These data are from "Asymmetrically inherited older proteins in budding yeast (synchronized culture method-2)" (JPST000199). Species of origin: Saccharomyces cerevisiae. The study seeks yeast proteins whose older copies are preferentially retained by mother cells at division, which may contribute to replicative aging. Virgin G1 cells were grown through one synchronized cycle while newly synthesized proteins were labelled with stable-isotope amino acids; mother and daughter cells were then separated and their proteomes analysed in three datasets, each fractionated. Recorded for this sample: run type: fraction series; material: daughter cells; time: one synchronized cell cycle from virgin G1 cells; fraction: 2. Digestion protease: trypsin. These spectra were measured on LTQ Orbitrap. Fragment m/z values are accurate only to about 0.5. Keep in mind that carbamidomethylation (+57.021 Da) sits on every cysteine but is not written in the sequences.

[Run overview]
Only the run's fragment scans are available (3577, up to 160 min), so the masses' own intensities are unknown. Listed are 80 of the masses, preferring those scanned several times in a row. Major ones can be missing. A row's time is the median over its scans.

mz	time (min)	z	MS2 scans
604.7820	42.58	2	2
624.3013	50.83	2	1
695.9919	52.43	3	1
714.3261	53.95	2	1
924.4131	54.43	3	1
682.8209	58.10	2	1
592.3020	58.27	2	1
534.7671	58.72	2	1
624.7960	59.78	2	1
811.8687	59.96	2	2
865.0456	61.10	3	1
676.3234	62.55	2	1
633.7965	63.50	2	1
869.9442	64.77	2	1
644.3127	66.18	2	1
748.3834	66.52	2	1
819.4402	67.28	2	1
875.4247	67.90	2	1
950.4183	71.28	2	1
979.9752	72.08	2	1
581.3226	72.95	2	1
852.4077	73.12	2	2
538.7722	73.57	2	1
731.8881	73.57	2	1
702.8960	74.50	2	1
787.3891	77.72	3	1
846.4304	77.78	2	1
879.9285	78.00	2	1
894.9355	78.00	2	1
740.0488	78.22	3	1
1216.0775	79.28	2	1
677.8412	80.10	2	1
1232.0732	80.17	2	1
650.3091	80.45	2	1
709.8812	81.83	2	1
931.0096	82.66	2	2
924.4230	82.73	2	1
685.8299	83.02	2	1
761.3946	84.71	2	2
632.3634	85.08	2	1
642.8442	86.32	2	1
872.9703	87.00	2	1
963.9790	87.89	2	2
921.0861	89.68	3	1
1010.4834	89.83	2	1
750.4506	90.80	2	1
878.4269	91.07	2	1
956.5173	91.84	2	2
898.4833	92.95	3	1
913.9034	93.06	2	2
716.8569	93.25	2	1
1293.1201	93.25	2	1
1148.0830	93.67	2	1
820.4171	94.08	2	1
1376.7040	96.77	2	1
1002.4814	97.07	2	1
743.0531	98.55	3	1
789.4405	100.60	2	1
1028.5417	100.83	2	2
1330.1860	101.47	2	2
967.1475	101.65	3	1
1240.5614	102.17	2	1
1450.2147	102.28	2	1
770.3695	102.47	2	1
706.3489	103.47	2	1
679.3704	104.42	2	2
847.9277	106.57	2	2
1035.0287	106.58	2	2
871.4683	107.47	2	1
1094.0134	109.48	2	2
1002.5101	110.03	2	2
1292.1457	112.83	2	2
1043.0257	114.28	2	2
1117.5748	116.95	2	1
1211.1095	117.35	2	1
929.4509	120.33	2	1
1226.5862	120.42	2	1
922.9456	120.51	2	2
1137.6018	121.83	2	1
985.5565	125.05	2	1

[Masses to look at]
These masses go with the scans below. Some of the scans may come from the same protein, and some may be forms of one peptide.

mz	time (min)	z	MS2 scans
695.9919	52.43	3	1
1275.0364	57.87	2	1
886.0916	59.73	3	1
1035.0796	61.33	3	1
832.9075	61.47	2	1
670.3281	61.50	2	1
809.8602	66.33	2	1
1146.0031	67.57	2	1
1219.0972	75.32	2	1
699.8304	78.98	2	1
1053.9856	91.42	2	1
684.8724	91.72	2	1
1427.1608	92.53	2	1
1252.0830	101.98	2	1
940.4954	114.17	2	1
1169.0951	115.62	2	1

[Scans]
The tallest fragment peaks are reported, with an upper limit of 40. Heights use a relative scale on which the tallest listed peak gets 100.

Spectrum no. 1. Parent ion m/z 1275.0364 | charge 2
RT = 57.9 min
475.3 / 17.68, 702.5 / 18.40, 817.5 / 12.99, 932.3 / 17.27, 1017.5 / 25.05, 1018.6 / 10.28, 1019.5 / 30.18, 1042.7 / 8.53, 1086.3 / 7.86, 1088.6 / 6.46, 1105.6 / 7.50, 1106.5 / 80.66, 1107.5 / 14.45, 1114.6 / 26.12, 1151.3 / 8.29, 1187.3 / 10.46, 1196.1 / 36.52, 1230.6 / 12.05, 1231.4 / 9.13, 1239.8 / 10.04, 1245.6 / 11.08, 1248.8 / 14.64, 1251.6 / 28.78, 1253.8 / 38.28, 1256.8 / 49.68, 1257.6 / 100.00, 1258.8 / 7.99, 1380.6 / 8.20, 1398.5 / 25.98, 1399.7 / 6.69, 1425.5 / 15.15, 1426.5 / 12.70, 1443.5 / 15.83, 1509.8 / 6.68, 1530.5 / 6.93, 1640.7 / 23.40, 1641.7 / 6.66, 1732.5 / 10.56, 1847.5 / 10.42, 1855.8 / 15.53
Best hit: ASYGSGGNSQNQEYSSDDNIDVNK
Match confidence: near certain, 99%
Source protein: Protein HBT1 (HBT1, Q07653)
Peaks accounted for: y4 = 475.3; y6 = 702.5; y7 = 817.5; y8 = 932.3; y9 = 1019.5; y10 = 1106.5; y12 = 1398.5; y14 = 1640.7; y16 = 1855.8; y19^2 = 1042.7; y20^2 = 1086.3; y21^2 = 1114.6; y22^2 = 1196.1; y23^2 = 1239.8; b12 = 1151.3; b14 = 1443.5; b15 = 1530.5; b18 = 1847.5; y10-H2O = 1088.6; y11-H2O = 1251.6; y12-H2O = 1380.6; y13-NH3 = 1509.8; y21-H2O^2 = 1105.6; y23-H2O^2 = 1230.6; b14-H2O = 1425.5; y10 13C = 1107.5; y12 13C = 1399.7; y14 13C = 1641.7

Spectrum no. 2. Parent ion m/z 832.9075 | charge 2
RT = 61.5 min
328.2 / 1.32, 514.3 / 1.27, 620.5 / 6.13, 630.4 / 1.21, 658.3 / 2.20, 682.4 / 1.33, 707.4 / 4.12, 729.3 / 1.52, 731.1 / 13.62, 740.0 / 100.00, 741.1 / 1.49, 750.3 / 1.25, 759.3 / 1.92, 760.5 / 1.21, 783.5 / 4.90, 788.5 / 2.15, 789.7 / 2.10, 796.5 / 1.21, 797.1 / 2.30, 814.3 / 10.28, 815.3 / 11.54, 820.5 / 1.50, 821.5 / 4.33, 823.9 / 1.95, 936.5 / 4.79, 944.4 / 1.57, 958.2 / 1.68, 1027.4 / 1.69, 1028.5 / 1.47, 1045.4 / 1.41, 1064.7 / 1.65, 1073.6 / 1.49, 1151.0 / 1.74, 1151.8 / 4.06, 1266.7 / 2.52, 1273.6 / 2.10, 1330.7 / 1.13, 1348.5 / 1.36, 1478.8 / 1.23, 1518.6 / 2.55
Best hit: VSPDDSQDNSPSLGIK(+6.02)
Match confidence: near certain, 99%
Source protein: Sphingoid long chain base kinase 4 (LCB4, Q12246)
Peaks accounted for: y6 = 620.5; y7 = 707.4; y8 = 821.5; y9 = 936.5; y11 = 1151.8; y12 = 1266.7; y14^2 = 740.0; y15^2 = 783.5; y14-H2O^2 = 731.1

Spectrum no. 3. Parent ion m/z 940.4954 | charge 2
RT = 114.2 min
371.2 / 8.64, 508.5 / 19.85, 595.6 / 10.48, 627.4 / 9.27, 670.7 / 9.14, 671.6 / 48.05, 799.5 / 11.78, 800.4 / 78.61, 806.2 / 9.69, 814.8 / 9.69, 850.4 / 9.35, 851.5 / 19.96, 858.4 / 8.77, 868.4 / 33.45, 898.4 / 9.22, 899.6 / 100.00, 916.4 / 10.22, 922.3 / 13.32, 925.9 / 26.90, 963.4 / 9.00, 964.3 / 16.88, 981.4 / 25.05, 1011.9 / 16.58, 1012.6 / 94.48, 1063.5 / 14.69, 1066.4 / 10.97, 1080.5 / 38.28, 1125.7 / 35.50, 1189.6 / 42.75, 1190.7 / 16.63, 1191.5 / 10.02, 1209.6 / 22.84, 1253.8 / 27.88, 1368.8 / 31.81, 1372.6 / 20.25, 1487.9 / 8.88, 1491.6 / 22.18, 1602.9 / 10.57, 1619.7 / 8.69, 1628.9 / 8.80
Best hit: LEGEKNVEIISKFMDK
Match confidence: likely, 80%
Other candidates: LEGEKNEVIISKFMDK - long shot, 10%
The order of two neighbouring residues is in doubt.
Source protein: Meiotic sister-chromatid recombination protein 6, mitochondrial (MSC6, Q08818), if the peptide is right
Peaks accounted for, taking the likeliest candidate: y7 = 868.4; y8 = 981.4; y10 = 1209.6; b6 = 671.6; b8 = 899.6; b9 = 1012.6; b10 = 1125.7; b13 = 1487.9; y7-H2O = 850.4; y7-NH3 = 851.5

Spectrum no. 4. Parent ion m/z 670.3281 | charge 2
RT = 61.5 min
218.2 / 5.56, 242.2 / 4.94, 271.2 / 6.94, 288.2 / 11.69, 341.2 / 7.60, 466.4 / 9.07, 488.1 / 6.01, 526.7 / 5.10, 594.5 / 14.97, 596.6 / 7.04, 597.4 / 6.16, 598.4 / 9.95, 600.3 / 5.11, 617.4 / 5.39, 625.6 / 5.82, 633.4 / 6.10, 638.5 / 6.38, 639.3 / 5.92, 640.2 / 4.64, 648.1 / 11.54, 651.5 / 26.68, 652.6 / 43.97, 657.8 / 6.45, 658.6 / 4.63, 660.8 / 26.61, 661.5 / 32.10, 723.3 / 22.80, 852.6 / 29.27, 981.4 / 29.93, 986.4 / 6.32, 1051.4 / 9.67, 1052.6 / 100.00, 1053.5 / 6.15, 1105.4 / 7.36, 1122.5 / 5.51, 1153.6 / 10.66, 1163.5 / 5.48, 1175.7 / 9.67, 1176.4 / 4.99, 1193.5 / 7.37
Best hit: WTAEEEQELAK(+6.02)
Match confidence: near certain, 99%
Source protein: DNA-binding protein REB1 (REB1, P21538)
Peaks accounted for: y4 = 466.4; y5 = 594.5; y6 = 723.3; y7 = 852.6; y8 = 981.4; y9 = 1052.6; y10 = 1153.6; b2 = 288.2; b4 = 488.1; b5 = 617.4; b3-H2O = 341.2; b8-NH3 = 986.4; p-H2O^2 = 661.5; y9 13C = 1053.5

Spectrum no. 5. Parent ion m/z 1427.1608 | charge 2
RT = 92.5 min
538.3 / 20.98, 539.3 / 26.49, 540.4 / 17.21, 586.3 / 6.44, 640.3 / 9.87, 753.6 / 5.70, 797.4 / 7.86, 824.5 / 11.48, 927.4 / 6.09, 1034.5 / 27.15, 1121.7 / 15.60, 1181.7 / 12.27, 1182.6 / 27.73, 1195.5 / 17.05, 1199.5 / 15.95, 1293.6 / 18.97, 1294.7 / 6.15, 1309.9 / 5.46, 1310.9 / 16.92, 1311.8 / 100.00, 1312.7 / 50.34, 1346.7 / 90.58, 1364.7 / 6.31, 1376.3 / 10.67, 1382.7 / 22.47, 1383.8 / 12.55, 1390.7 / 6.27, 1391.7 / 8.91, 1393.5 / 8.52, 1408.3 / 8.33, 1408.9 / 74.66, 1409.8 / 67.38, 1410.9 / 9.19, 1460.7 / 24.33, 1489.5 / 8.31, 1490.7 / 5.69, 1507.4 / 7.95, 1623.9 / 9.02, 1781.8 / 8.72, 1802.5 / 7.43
Best hit: QTPEPFDEQSAYNPQSPIAIDFGSSK
Match confidence: very likely, 90%
Source protein: Actin-related protein 5 (ARP5, P53946)
Peaks accounted for: y6 = 640.3; y7 = 753.6; y8 = 824.5; y10 = 1034.5; y11 = 1121.7; y13 = 1346.7; y14 = 1460.7; y15 = 1623.9; y17 = 1781.8; y22^2 = 1199.5; b12 = 1393.5; b13 = 1507.4; b7-H2O = 797.4; b8-NH3 = 927.4; b13-H2O = 1489.5; b16-NH3 = 1802.5

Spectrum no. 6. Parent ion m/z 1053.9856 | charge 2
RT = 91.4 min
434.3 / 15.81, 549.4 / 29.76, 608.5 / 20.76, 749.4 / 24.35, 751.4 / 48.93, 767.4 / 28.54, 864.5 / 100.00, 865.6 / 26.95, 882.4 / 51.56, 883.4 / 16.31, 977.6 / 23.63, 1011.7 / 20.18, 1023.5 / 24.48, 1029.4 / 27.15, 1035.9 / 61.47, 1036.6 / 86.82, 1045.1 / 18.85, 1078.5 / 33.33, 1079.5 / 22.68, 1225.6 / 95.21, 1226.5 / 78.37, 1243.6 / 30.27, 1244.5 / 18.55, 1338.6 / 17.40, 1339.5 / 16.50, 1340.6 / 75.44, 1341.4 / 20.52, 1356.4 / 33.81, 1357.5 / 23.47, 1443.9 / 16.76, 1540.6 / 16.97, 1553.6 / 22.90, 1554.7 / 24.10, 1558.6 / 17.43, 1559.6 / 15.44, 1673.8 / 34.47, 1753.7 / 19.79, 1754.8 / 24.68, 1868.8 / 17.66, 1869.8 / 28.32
Best hit: HTDAENVDFTILSDDWTK
Match confidence: near certain, 99%
Source protein: Ribosome biogenesis protein ENP2 (ENP2, P48234)
Peaks accounted for: y3 = 434.3; y4 = 549.4; y6 = 751.4; y7 = 864.5; y8 = 977.6; y9 = 1078.5; y10 = 1225.6; y11 = 1340.6; y16 = 1868.8; b7 = 767.4; b8 = 882.4; b9 = 1029.4; b11 = 1243.6; b13 = 1443.9; b14 = 1558.6; b15 = 1673.8; b7-H2O = 749.4; b12-H2O = 1338.6; b14-H2O = 1540.6; p-H2O^2 = 1045.1; y7 13C = 865.6; b8 13C = 883.4; y9 13C = 1079.5; y10 13C = 1226.5; b11 13C = 1244.5; b12-H2O 13C = 1339.5; b14 13C = 1559.6

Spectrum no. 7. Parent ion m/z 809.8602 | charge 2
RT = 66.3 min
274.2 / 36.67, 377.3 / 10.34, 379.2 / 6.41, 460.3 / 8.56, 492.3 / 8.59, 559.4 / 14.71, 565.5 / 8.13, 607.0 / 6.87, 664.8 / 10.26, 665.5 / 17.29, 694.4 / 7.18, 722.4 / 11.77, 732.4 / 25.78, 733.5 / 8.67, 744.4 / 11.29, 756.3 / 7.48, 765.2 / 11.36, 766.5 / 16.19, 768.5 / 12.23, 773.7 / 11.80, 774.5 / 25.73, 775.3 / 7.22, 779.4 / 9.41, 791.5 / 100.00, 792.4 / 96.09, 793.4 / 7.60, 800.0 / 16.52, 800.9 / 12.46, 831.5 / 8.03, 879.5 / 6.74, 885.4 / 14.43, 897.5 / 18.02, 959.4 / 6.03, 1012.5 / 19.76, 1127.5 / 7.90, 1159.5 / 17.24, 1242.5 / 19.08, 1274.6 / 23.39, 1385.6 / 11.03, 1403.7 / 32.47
Best hit: SKEDFDEYIDTEK
Match confidence: near certain, 99%
Source protein: Geranylgeranyl transferase type-1 subunit beta (CDC43, P18898)
Peaks accounted for: y3 = 377.3; y4 = 492.3; y6 = 768.5; y7 = 897.5; y8 = 1012.5; y9 = 1159.5; y10 = 1274.6; y11 = 1403.7; y12^2 = 766.5; b4 = 460.3; b6 = 722.4; b9 = 1127.5; b10 = 1242.5; y7-H2O = 879.5; y11-H2O = 1385.6; a6 = 694.4

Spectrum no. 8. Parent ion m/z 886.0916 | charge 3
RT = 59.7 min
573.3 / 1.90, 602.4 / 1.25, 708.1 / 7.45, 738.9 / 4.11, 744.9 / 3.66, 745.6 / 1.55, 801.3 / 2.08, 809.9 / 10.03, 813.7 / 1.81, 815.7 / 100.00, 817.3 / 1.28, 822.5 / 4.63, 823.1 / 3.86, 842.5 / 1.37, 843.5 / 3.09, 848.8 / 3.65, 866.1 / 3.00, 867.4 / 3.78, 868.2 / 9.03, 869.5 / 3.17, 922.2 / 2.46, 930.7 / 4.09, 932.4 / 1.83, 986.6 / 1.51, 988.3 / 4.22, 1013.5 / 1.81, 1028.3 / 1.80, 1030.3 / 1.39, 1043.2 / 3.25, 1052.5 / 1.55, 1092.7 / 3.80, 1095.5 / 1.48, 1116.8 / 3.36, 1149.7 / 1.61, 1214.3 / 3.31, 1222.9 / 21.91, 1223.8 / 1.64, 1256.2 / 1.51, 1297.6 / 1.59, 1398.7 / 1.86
Best hit: IVPDEKDTDNDVEPTRDDEIVNK
Match confidence: very likely, 90%
Source protein: Lon protease homolog, mitochondrial (PIM1, P36775)
Peaks accounted for: y12^2 = 708.1; y14^2 = 822.5; y16^2 = 930.7; y19^2 = 1116.8; y19^3 = 744.9; y21^2 = 1222.9; y21^3 = 815.7; b19^2 = 1092.7; y18-H2O^2 = 1043.2

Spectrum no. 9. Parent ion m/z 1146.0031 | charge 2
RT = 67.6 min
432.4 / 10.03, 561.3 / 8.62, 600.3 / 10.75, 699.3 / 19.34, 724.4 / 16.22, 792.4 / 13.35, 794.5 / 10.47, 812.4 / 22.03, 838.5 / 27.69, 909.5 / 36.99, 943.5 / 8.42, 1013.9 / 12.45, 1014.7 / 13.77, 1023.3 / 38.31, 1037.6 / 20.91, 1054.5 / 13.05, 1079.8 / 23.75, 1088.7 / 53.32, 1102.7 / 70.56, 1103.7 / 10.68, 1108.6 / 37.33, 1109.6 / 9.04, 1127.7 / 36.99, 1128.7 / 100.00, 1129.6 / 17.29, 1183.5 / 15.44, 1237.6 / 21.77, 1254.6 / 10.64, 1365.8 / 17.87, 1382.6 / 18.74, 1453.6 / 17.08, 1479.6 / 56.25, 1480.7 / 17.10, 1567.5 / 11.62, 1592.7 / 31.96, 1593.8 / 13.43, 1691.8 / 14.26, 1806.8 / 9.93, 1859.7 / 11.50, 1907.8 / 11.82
Best hit: DMHTDVINQEAQANYEAGER
Match confidence: near certain, 99%
Source protein: Silent chromatin protein ESC1 (ESC1, Q03661)
Peaks accounted for: y4 = 432.4; y5 = 561.3; y6 = 724.4; y7 = 838.5; y8 = 909.5; y9 = 1037.6; y10 = 1108.6; y11 = 1237.6; y12 = 1365.8; y13 = 1479.6; y14 = 1592.7; y15 = 1691.8; y16 = 1806.8; y17 = 1907.8; y18^2 = 1023.3; y19^2 = 1088.7; b5 = 600.3; b6 = 699.3; b7 = 812.4; b9 = 1054.5; b10 = 1183.5; b11 = 1254.6; b12 = 1382.6; b13 = 1453.6; b16 = 1859.7; b7-H2O = 794.5; y10 13C = 1109.6; y13 13C = 1480.7; y14 13C = 1593.8

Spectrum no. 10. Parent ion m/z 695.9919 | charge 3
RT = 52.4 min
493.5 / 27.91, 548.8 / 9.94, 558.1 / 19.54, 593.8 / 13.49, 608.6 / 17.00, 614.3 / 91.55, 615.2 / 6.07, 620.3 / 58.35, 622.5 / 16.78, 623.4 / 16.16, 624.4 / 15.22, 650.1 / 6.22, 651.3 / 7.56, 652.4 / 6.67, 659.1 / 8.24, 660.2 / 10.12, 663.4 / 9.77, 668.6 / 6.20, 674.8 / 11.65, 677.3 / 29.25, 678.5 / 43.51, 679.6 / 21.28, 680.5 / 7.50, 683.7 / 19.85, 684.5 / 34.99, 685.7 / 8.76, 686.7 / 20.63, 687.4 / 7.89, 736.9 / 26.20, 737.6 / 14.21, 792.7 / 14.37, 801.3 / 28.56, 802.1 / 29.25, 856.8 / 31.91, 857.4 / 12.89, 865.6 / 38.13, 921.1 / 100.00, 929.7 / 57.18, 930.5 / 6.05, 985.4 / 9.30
Best hit: VEQQENDEEPEKDDIIR
Match confidence: near certain, 99%
Source protein: Silent chromatin protein ESC1 (ESC1, Q03661)
Peaks accounted for: y8^2 = 493.5; y9^2 = 558.1; y10^2 = 622.5; y12^2 = 736.9; y13^2 = 801.3; y14^2 = 865.6; y15^2 = 929.7; y15^3 = 620.3; b5 = 614.3; b5 13C = 615.2

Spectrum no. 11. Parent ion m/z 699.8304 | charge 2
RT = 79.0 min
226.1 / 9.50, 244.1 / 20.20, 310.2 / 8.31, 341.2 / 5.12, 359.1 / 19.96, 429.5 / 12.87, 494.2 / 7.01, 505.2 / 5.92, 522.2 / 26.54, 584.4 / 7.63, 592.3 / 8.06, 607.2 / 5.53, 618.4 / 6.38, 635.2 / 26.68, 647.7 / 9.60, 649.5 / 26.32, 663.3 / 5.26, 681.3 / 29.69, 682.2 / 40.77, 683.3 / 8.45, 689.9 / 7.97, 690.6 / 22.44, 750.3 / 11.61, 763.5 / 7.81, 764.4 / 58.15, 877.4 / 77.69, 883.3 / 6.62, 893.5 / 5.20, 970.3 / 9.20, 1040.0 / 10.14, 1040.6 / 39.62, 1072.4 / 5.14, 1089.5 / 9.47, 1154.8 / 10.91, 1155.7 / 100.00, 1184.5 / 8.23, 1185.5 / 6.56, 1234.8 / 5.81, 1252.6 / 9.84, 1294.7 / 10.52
Best hit: NEDYIDGYLYK(+6.02)
Match confidence: near certain, 99%
Source protein: Transcription elongation factor SPT5 (SPT5, P27692)
Peaks accounted for: y3 = 429.5; y4 = 592.3; y5 = 649.5; y6 = 764.4; y7 = 877.4; y8 = 1040.6; y9 = 1155.7; b2 = 244.1; b3 = 359.1; b4 = 522.2; b5 = 635.2; b6 = 750.3; b8 = 970.3; b2-H2O = 226.1; b3-H2O = 341.2; b4-NH3 = 505.2; a4 = 494.2; a5 = 607.2; p-H2O^2 = 690.6

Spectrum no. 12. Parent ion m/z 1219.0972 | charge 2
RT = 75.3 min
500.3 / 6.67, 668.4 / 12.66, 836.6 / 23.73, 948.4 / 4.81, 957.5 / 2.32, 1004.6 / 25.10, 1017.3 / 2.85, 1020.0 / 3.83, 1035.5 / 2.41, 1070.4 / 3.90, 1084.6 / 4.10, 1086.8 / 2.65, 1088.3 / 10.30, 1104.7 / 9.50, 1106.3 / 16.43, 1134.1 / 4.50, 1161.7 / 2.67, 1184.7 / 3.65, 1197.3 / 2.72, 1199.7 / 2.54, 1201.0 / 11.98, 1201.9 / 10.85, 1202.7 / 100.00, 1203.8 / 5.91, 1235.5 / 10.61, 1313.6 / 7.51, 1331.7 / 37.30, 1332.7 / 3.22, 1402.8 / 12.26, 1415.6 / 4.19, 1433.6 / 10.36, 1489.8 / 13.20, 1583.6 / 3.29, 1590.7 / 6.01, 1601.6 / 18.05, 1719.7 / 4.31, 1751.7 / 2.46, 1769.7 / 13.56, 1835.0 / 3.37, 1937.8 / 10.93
Best hit: AVVEGFDETSAEPTPAPAPAPVER
Match confidence: near certain, 99%
Source protein: ATP-dependent helicase FUN30 (FUN30, P31380)
Peaks accounted for: y4 = 500.3; y6 = 668.4; y8 = 836.6; y10 = 1004.6; y12 = 1202.7; y13 = 1331.7; y14 = 1402.8; y15 = 1489.8; y16 = 1590.7; y17 = 1719.7; y18 = 1835.0; y20^2 = 1020.0; y21^2 = 1084.6; y22^2 = 1134.1; b9 = 948.4; b10 = 1035.5; b11 = 1106.3; b12 = 1235.5; b14 = 1433.6; b16 = 1601.6; b18 = 1769.7; b20 = 1937.8; y12-H2O = 1184.7; y13-H2O = 1313.6; b10-H2O = 1017.3; b11-H2O = 1088.3; b14-H2O = 1415.6; b16-H2O = 1583.6; b18-H2O = 1751.7; y12 13C = 1203.8

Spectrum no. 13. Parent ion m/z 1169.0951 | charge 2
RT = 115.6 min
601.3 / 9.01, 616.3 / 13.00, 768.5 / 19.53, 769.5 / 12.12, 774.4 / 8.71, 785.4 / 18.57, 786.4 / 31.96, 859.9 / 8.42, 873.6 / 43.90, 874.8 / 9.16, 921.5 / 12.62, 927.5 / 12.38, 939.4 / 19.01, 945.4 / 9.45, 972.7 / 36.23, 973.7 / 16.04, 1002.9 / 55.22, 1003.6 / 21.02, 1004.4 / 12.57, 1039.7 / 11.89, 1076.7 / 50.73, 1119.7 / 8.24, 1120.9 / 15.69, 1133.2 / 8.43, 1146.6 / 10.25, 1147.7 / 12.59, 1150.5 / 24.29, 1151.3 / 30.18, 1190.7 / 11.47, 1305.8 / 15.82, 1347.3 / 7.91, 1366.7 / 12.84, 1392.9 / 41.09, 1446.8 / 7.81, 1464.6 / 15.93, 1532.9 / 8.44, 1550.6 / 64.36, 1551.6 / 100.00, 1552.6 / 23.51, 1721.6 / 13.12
Best hit: VVGEESSSGLSDAFVSGILNEIK
Match confidence: very likely, 90%
Source protein: 3'(2'),5'-bisphosphate nucleotidase (MET22, P32179)
Peaks accounted for: y5 = 616.3; y7 = 786.4; y8 = 873.6; y9 = 972.7; y10 = 1119.7; y11 = 1190.7; y12 = 1305.8; y13 = 1392.9; b6 = 601.3; b10 = 945.4; b12 = 1147.7; b15 = 1464.6; b16 = 1551.6; b18 = 1721.6; y7-H2O = 768.5; b10-H2O = 927.5; b14-H2O = 1347.3; b15-H2O = 1446.8; y8 13C = 874.8; y9 13C = 973.7; b16 13C = 1552.6

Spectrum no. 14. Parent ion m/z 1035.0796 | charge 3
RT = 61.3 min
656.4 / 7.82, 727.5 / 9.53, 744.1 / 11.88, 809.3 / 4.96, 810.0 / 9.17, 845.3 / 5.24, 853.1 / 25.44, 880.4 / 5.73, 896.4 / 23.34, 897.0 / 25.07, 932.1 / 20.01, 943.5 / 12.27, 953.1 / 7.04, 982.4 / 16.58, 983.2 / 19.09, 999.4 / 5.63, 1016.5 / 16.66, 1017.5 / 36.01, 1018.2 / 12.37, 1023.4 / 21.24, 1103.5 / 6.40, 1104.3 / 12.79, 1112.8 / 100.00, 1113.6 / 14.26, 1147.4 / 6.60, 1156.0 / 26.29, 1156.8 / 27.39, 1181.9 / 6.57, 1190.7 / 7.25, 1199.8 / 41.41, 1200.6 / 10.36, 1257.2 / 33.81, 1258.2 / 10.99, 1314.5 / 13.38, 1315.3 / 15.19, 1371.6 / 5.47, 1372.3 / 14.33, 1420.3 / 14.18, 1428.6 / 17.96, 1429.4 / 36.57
Best hit: SCNNDDSSPYTASSMNTNDVSEAGTEGHR
Match confidence: near certain, 99%
Source protein: Eisosome protein SEG2 (SEG2, P34250)
Peaks accounted for: y6 = 656.4; y7 = 727.5; y9 = 943.5; y16^2 = 853.1; y17^2 = 896.4; y18^2 = 932.1; y19^2 = 982.4; y21^2 = 1112.8; y22^2 = 1156.0; y23^2 = 1199.8; y24^2 = 1257.2; y25^2 = 1314.5; y27^2 = 1428.6; y27^3 = 953.1; b8 = 880.4; y21-H2O^2 = 1103.5; y23-H2O^2 = 1190.7; y14^2 or b14^2 = 744.1

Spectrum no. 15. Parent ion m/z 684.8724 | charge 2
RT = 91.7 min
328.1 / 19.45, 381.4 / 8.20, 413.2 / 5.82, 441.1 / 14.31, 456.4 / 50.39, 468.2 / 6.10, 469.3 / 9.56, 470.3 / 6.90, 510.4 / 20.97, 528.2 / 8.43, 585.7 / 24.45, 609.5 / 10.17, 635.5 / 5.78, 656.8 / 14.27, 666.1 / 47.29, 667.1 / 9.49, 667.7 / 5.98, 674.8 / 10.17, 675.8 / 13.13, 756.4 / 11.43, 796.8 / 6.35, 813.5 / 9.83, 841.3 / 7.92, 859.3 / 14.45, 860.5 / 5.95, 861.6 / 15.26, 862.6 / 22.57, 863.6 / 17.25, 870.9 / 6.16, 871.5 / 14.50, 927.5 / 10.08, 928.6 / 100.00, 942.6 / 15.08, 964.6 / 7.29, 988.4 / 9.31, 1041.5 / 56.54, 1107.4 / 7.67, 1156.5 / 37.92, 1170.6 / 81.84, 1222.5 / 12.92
Best hit: VVEIGDFVELDK(+6.02)
Match confidence: near certain, 99%
Source protein: Twinfilin-1 (TWF1, P53250)
Peaks accounted for: y3 = 381.4; y4 = 510.4; y5 = 609.5; y6 = 756.4; y7 = 871.5; y8 = 928.6; y9 = 1041.5; y10 = 1170.6; y10^2 = 585.7; y11^2 = 635.5; b3 = 328.1; b4 = 441.1; b8 = 859.3; b9 = 988.4; b8-H2O = 841.3; a4 = 413.2; p-H2O^2 = 675.8

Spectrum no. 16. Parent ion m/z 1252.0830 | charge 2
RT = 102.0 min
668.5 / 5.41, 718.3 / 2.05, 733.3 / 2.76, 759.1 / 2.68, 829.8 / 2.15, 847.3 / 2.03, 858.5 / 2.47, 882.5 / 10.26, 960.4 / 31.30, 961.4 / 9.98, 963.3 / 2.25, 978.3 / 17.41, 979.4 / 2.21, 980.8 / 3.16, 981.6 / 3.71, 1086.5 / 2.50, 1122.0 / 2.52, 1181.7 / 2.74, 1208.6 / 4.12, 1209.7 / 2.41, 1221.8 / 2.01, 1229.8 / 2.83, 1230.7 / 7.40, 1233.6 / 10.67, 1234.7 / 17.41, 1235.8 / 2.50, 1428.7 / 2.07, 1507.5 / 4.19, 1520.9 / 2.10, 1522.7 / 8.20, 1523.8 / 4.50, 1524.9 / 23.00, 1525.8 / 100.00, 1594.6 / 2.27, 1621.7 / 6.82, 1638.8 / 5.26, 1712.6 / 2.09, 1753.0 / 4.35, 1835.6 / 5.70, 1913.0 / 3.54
Best hit: EMAMQCNIPSCSIVDVDSILSK(+6.02)
Match confidence: near certain, 99%
Source protein: Nonsense-mediated decay protein 4 (NMD4, Q12129)
Peaks accounted for: y6 = 668.5; y8 = 882.5; y9 = 981.6; y11 = 1181.7; y13 = 1428.7; y14 = 1525.8; y15 = 1638.8; y16 = 1753.0; y17 = 1913.0; y19^2 = 1086.5; y20^2 = 1122.0; b8 = 978.3; b13 = 1522.7; b14 = 1621.7; b6-H2O = 733.3; b7-H2O = 847.3; b8-H2O = 960.4; b8 13C = 979.4; b13 13C = 1523.8

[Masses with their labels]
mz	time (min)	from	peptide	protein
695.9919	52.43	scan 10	VEQQENDEEPEKDDIIR	ESC1
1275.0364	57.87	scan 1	ASYGSGGNSQNQEYSSDDNIDVNK	HBT1
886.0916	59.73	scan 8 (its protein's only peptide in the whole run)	IVPDEKDTDNDVEPTRDDEIVNK	PIM1 (rests on one peptide)
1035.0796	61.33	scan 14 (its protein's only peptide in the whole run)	SCNNDDSSPYTASSMNTNDVSEAGTEGHR	SEG2 (rests on one peptide)
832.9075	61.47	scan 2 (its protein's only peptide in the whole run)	VSPDDSQDNSPSLGIK(+6.02)	LCB4 (rests on one peptide)
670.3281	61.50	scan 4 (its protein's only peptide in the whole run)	WTAEEEQELAK(+6.02)	REB1 (rests on one peptide)
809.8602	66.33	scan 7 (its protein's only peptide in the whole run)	SKEDFDEYIDTEK	CDC43 (rests on one peptide)
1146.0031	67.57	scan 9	DMHTDVINQEAQANYEAGER	ESC1
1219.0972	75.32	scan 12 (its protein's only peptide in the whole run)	AVVEGFDETSAEPTPAPAPAPVER	FUN30 (rests on one peptide)
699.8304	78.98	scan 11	NEDYIDGYLYK(+6.02)	SPT5
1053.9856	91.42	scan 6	HTDAENVDFTILSDDWTK	ENP2
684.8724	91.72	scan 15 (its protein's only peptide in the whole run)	VVEIGDFVELDK(+6.02)	TWF1 (rests on one peptide)
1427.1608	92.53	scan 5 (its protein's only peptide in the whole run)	QTPEPFDEQSAYNPQSPIAIDFGSSK	ARP5 (rests on one peptide)
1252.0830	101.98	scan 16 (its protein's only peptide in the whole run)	EMAMQCNIPSCSIVDVDSILSK(+6.02)	NMD4 (rests on one peptide)
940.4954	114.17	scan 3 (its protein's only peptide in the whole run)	LEGEKNVEIISKFMDK (uncertain)	MSC6, if the peptide is right (rests on one peptide)
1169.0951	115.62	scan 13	VVGEESSSGLSDAFVSGILNEIK	MET22

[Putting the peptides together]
- Scans 9 and 10: 2 peptides of Silent chromatin protein ESC1 (ESC1, Q03661). These scans cover residues 459-475 and 1003-1022 of its 1658 residues.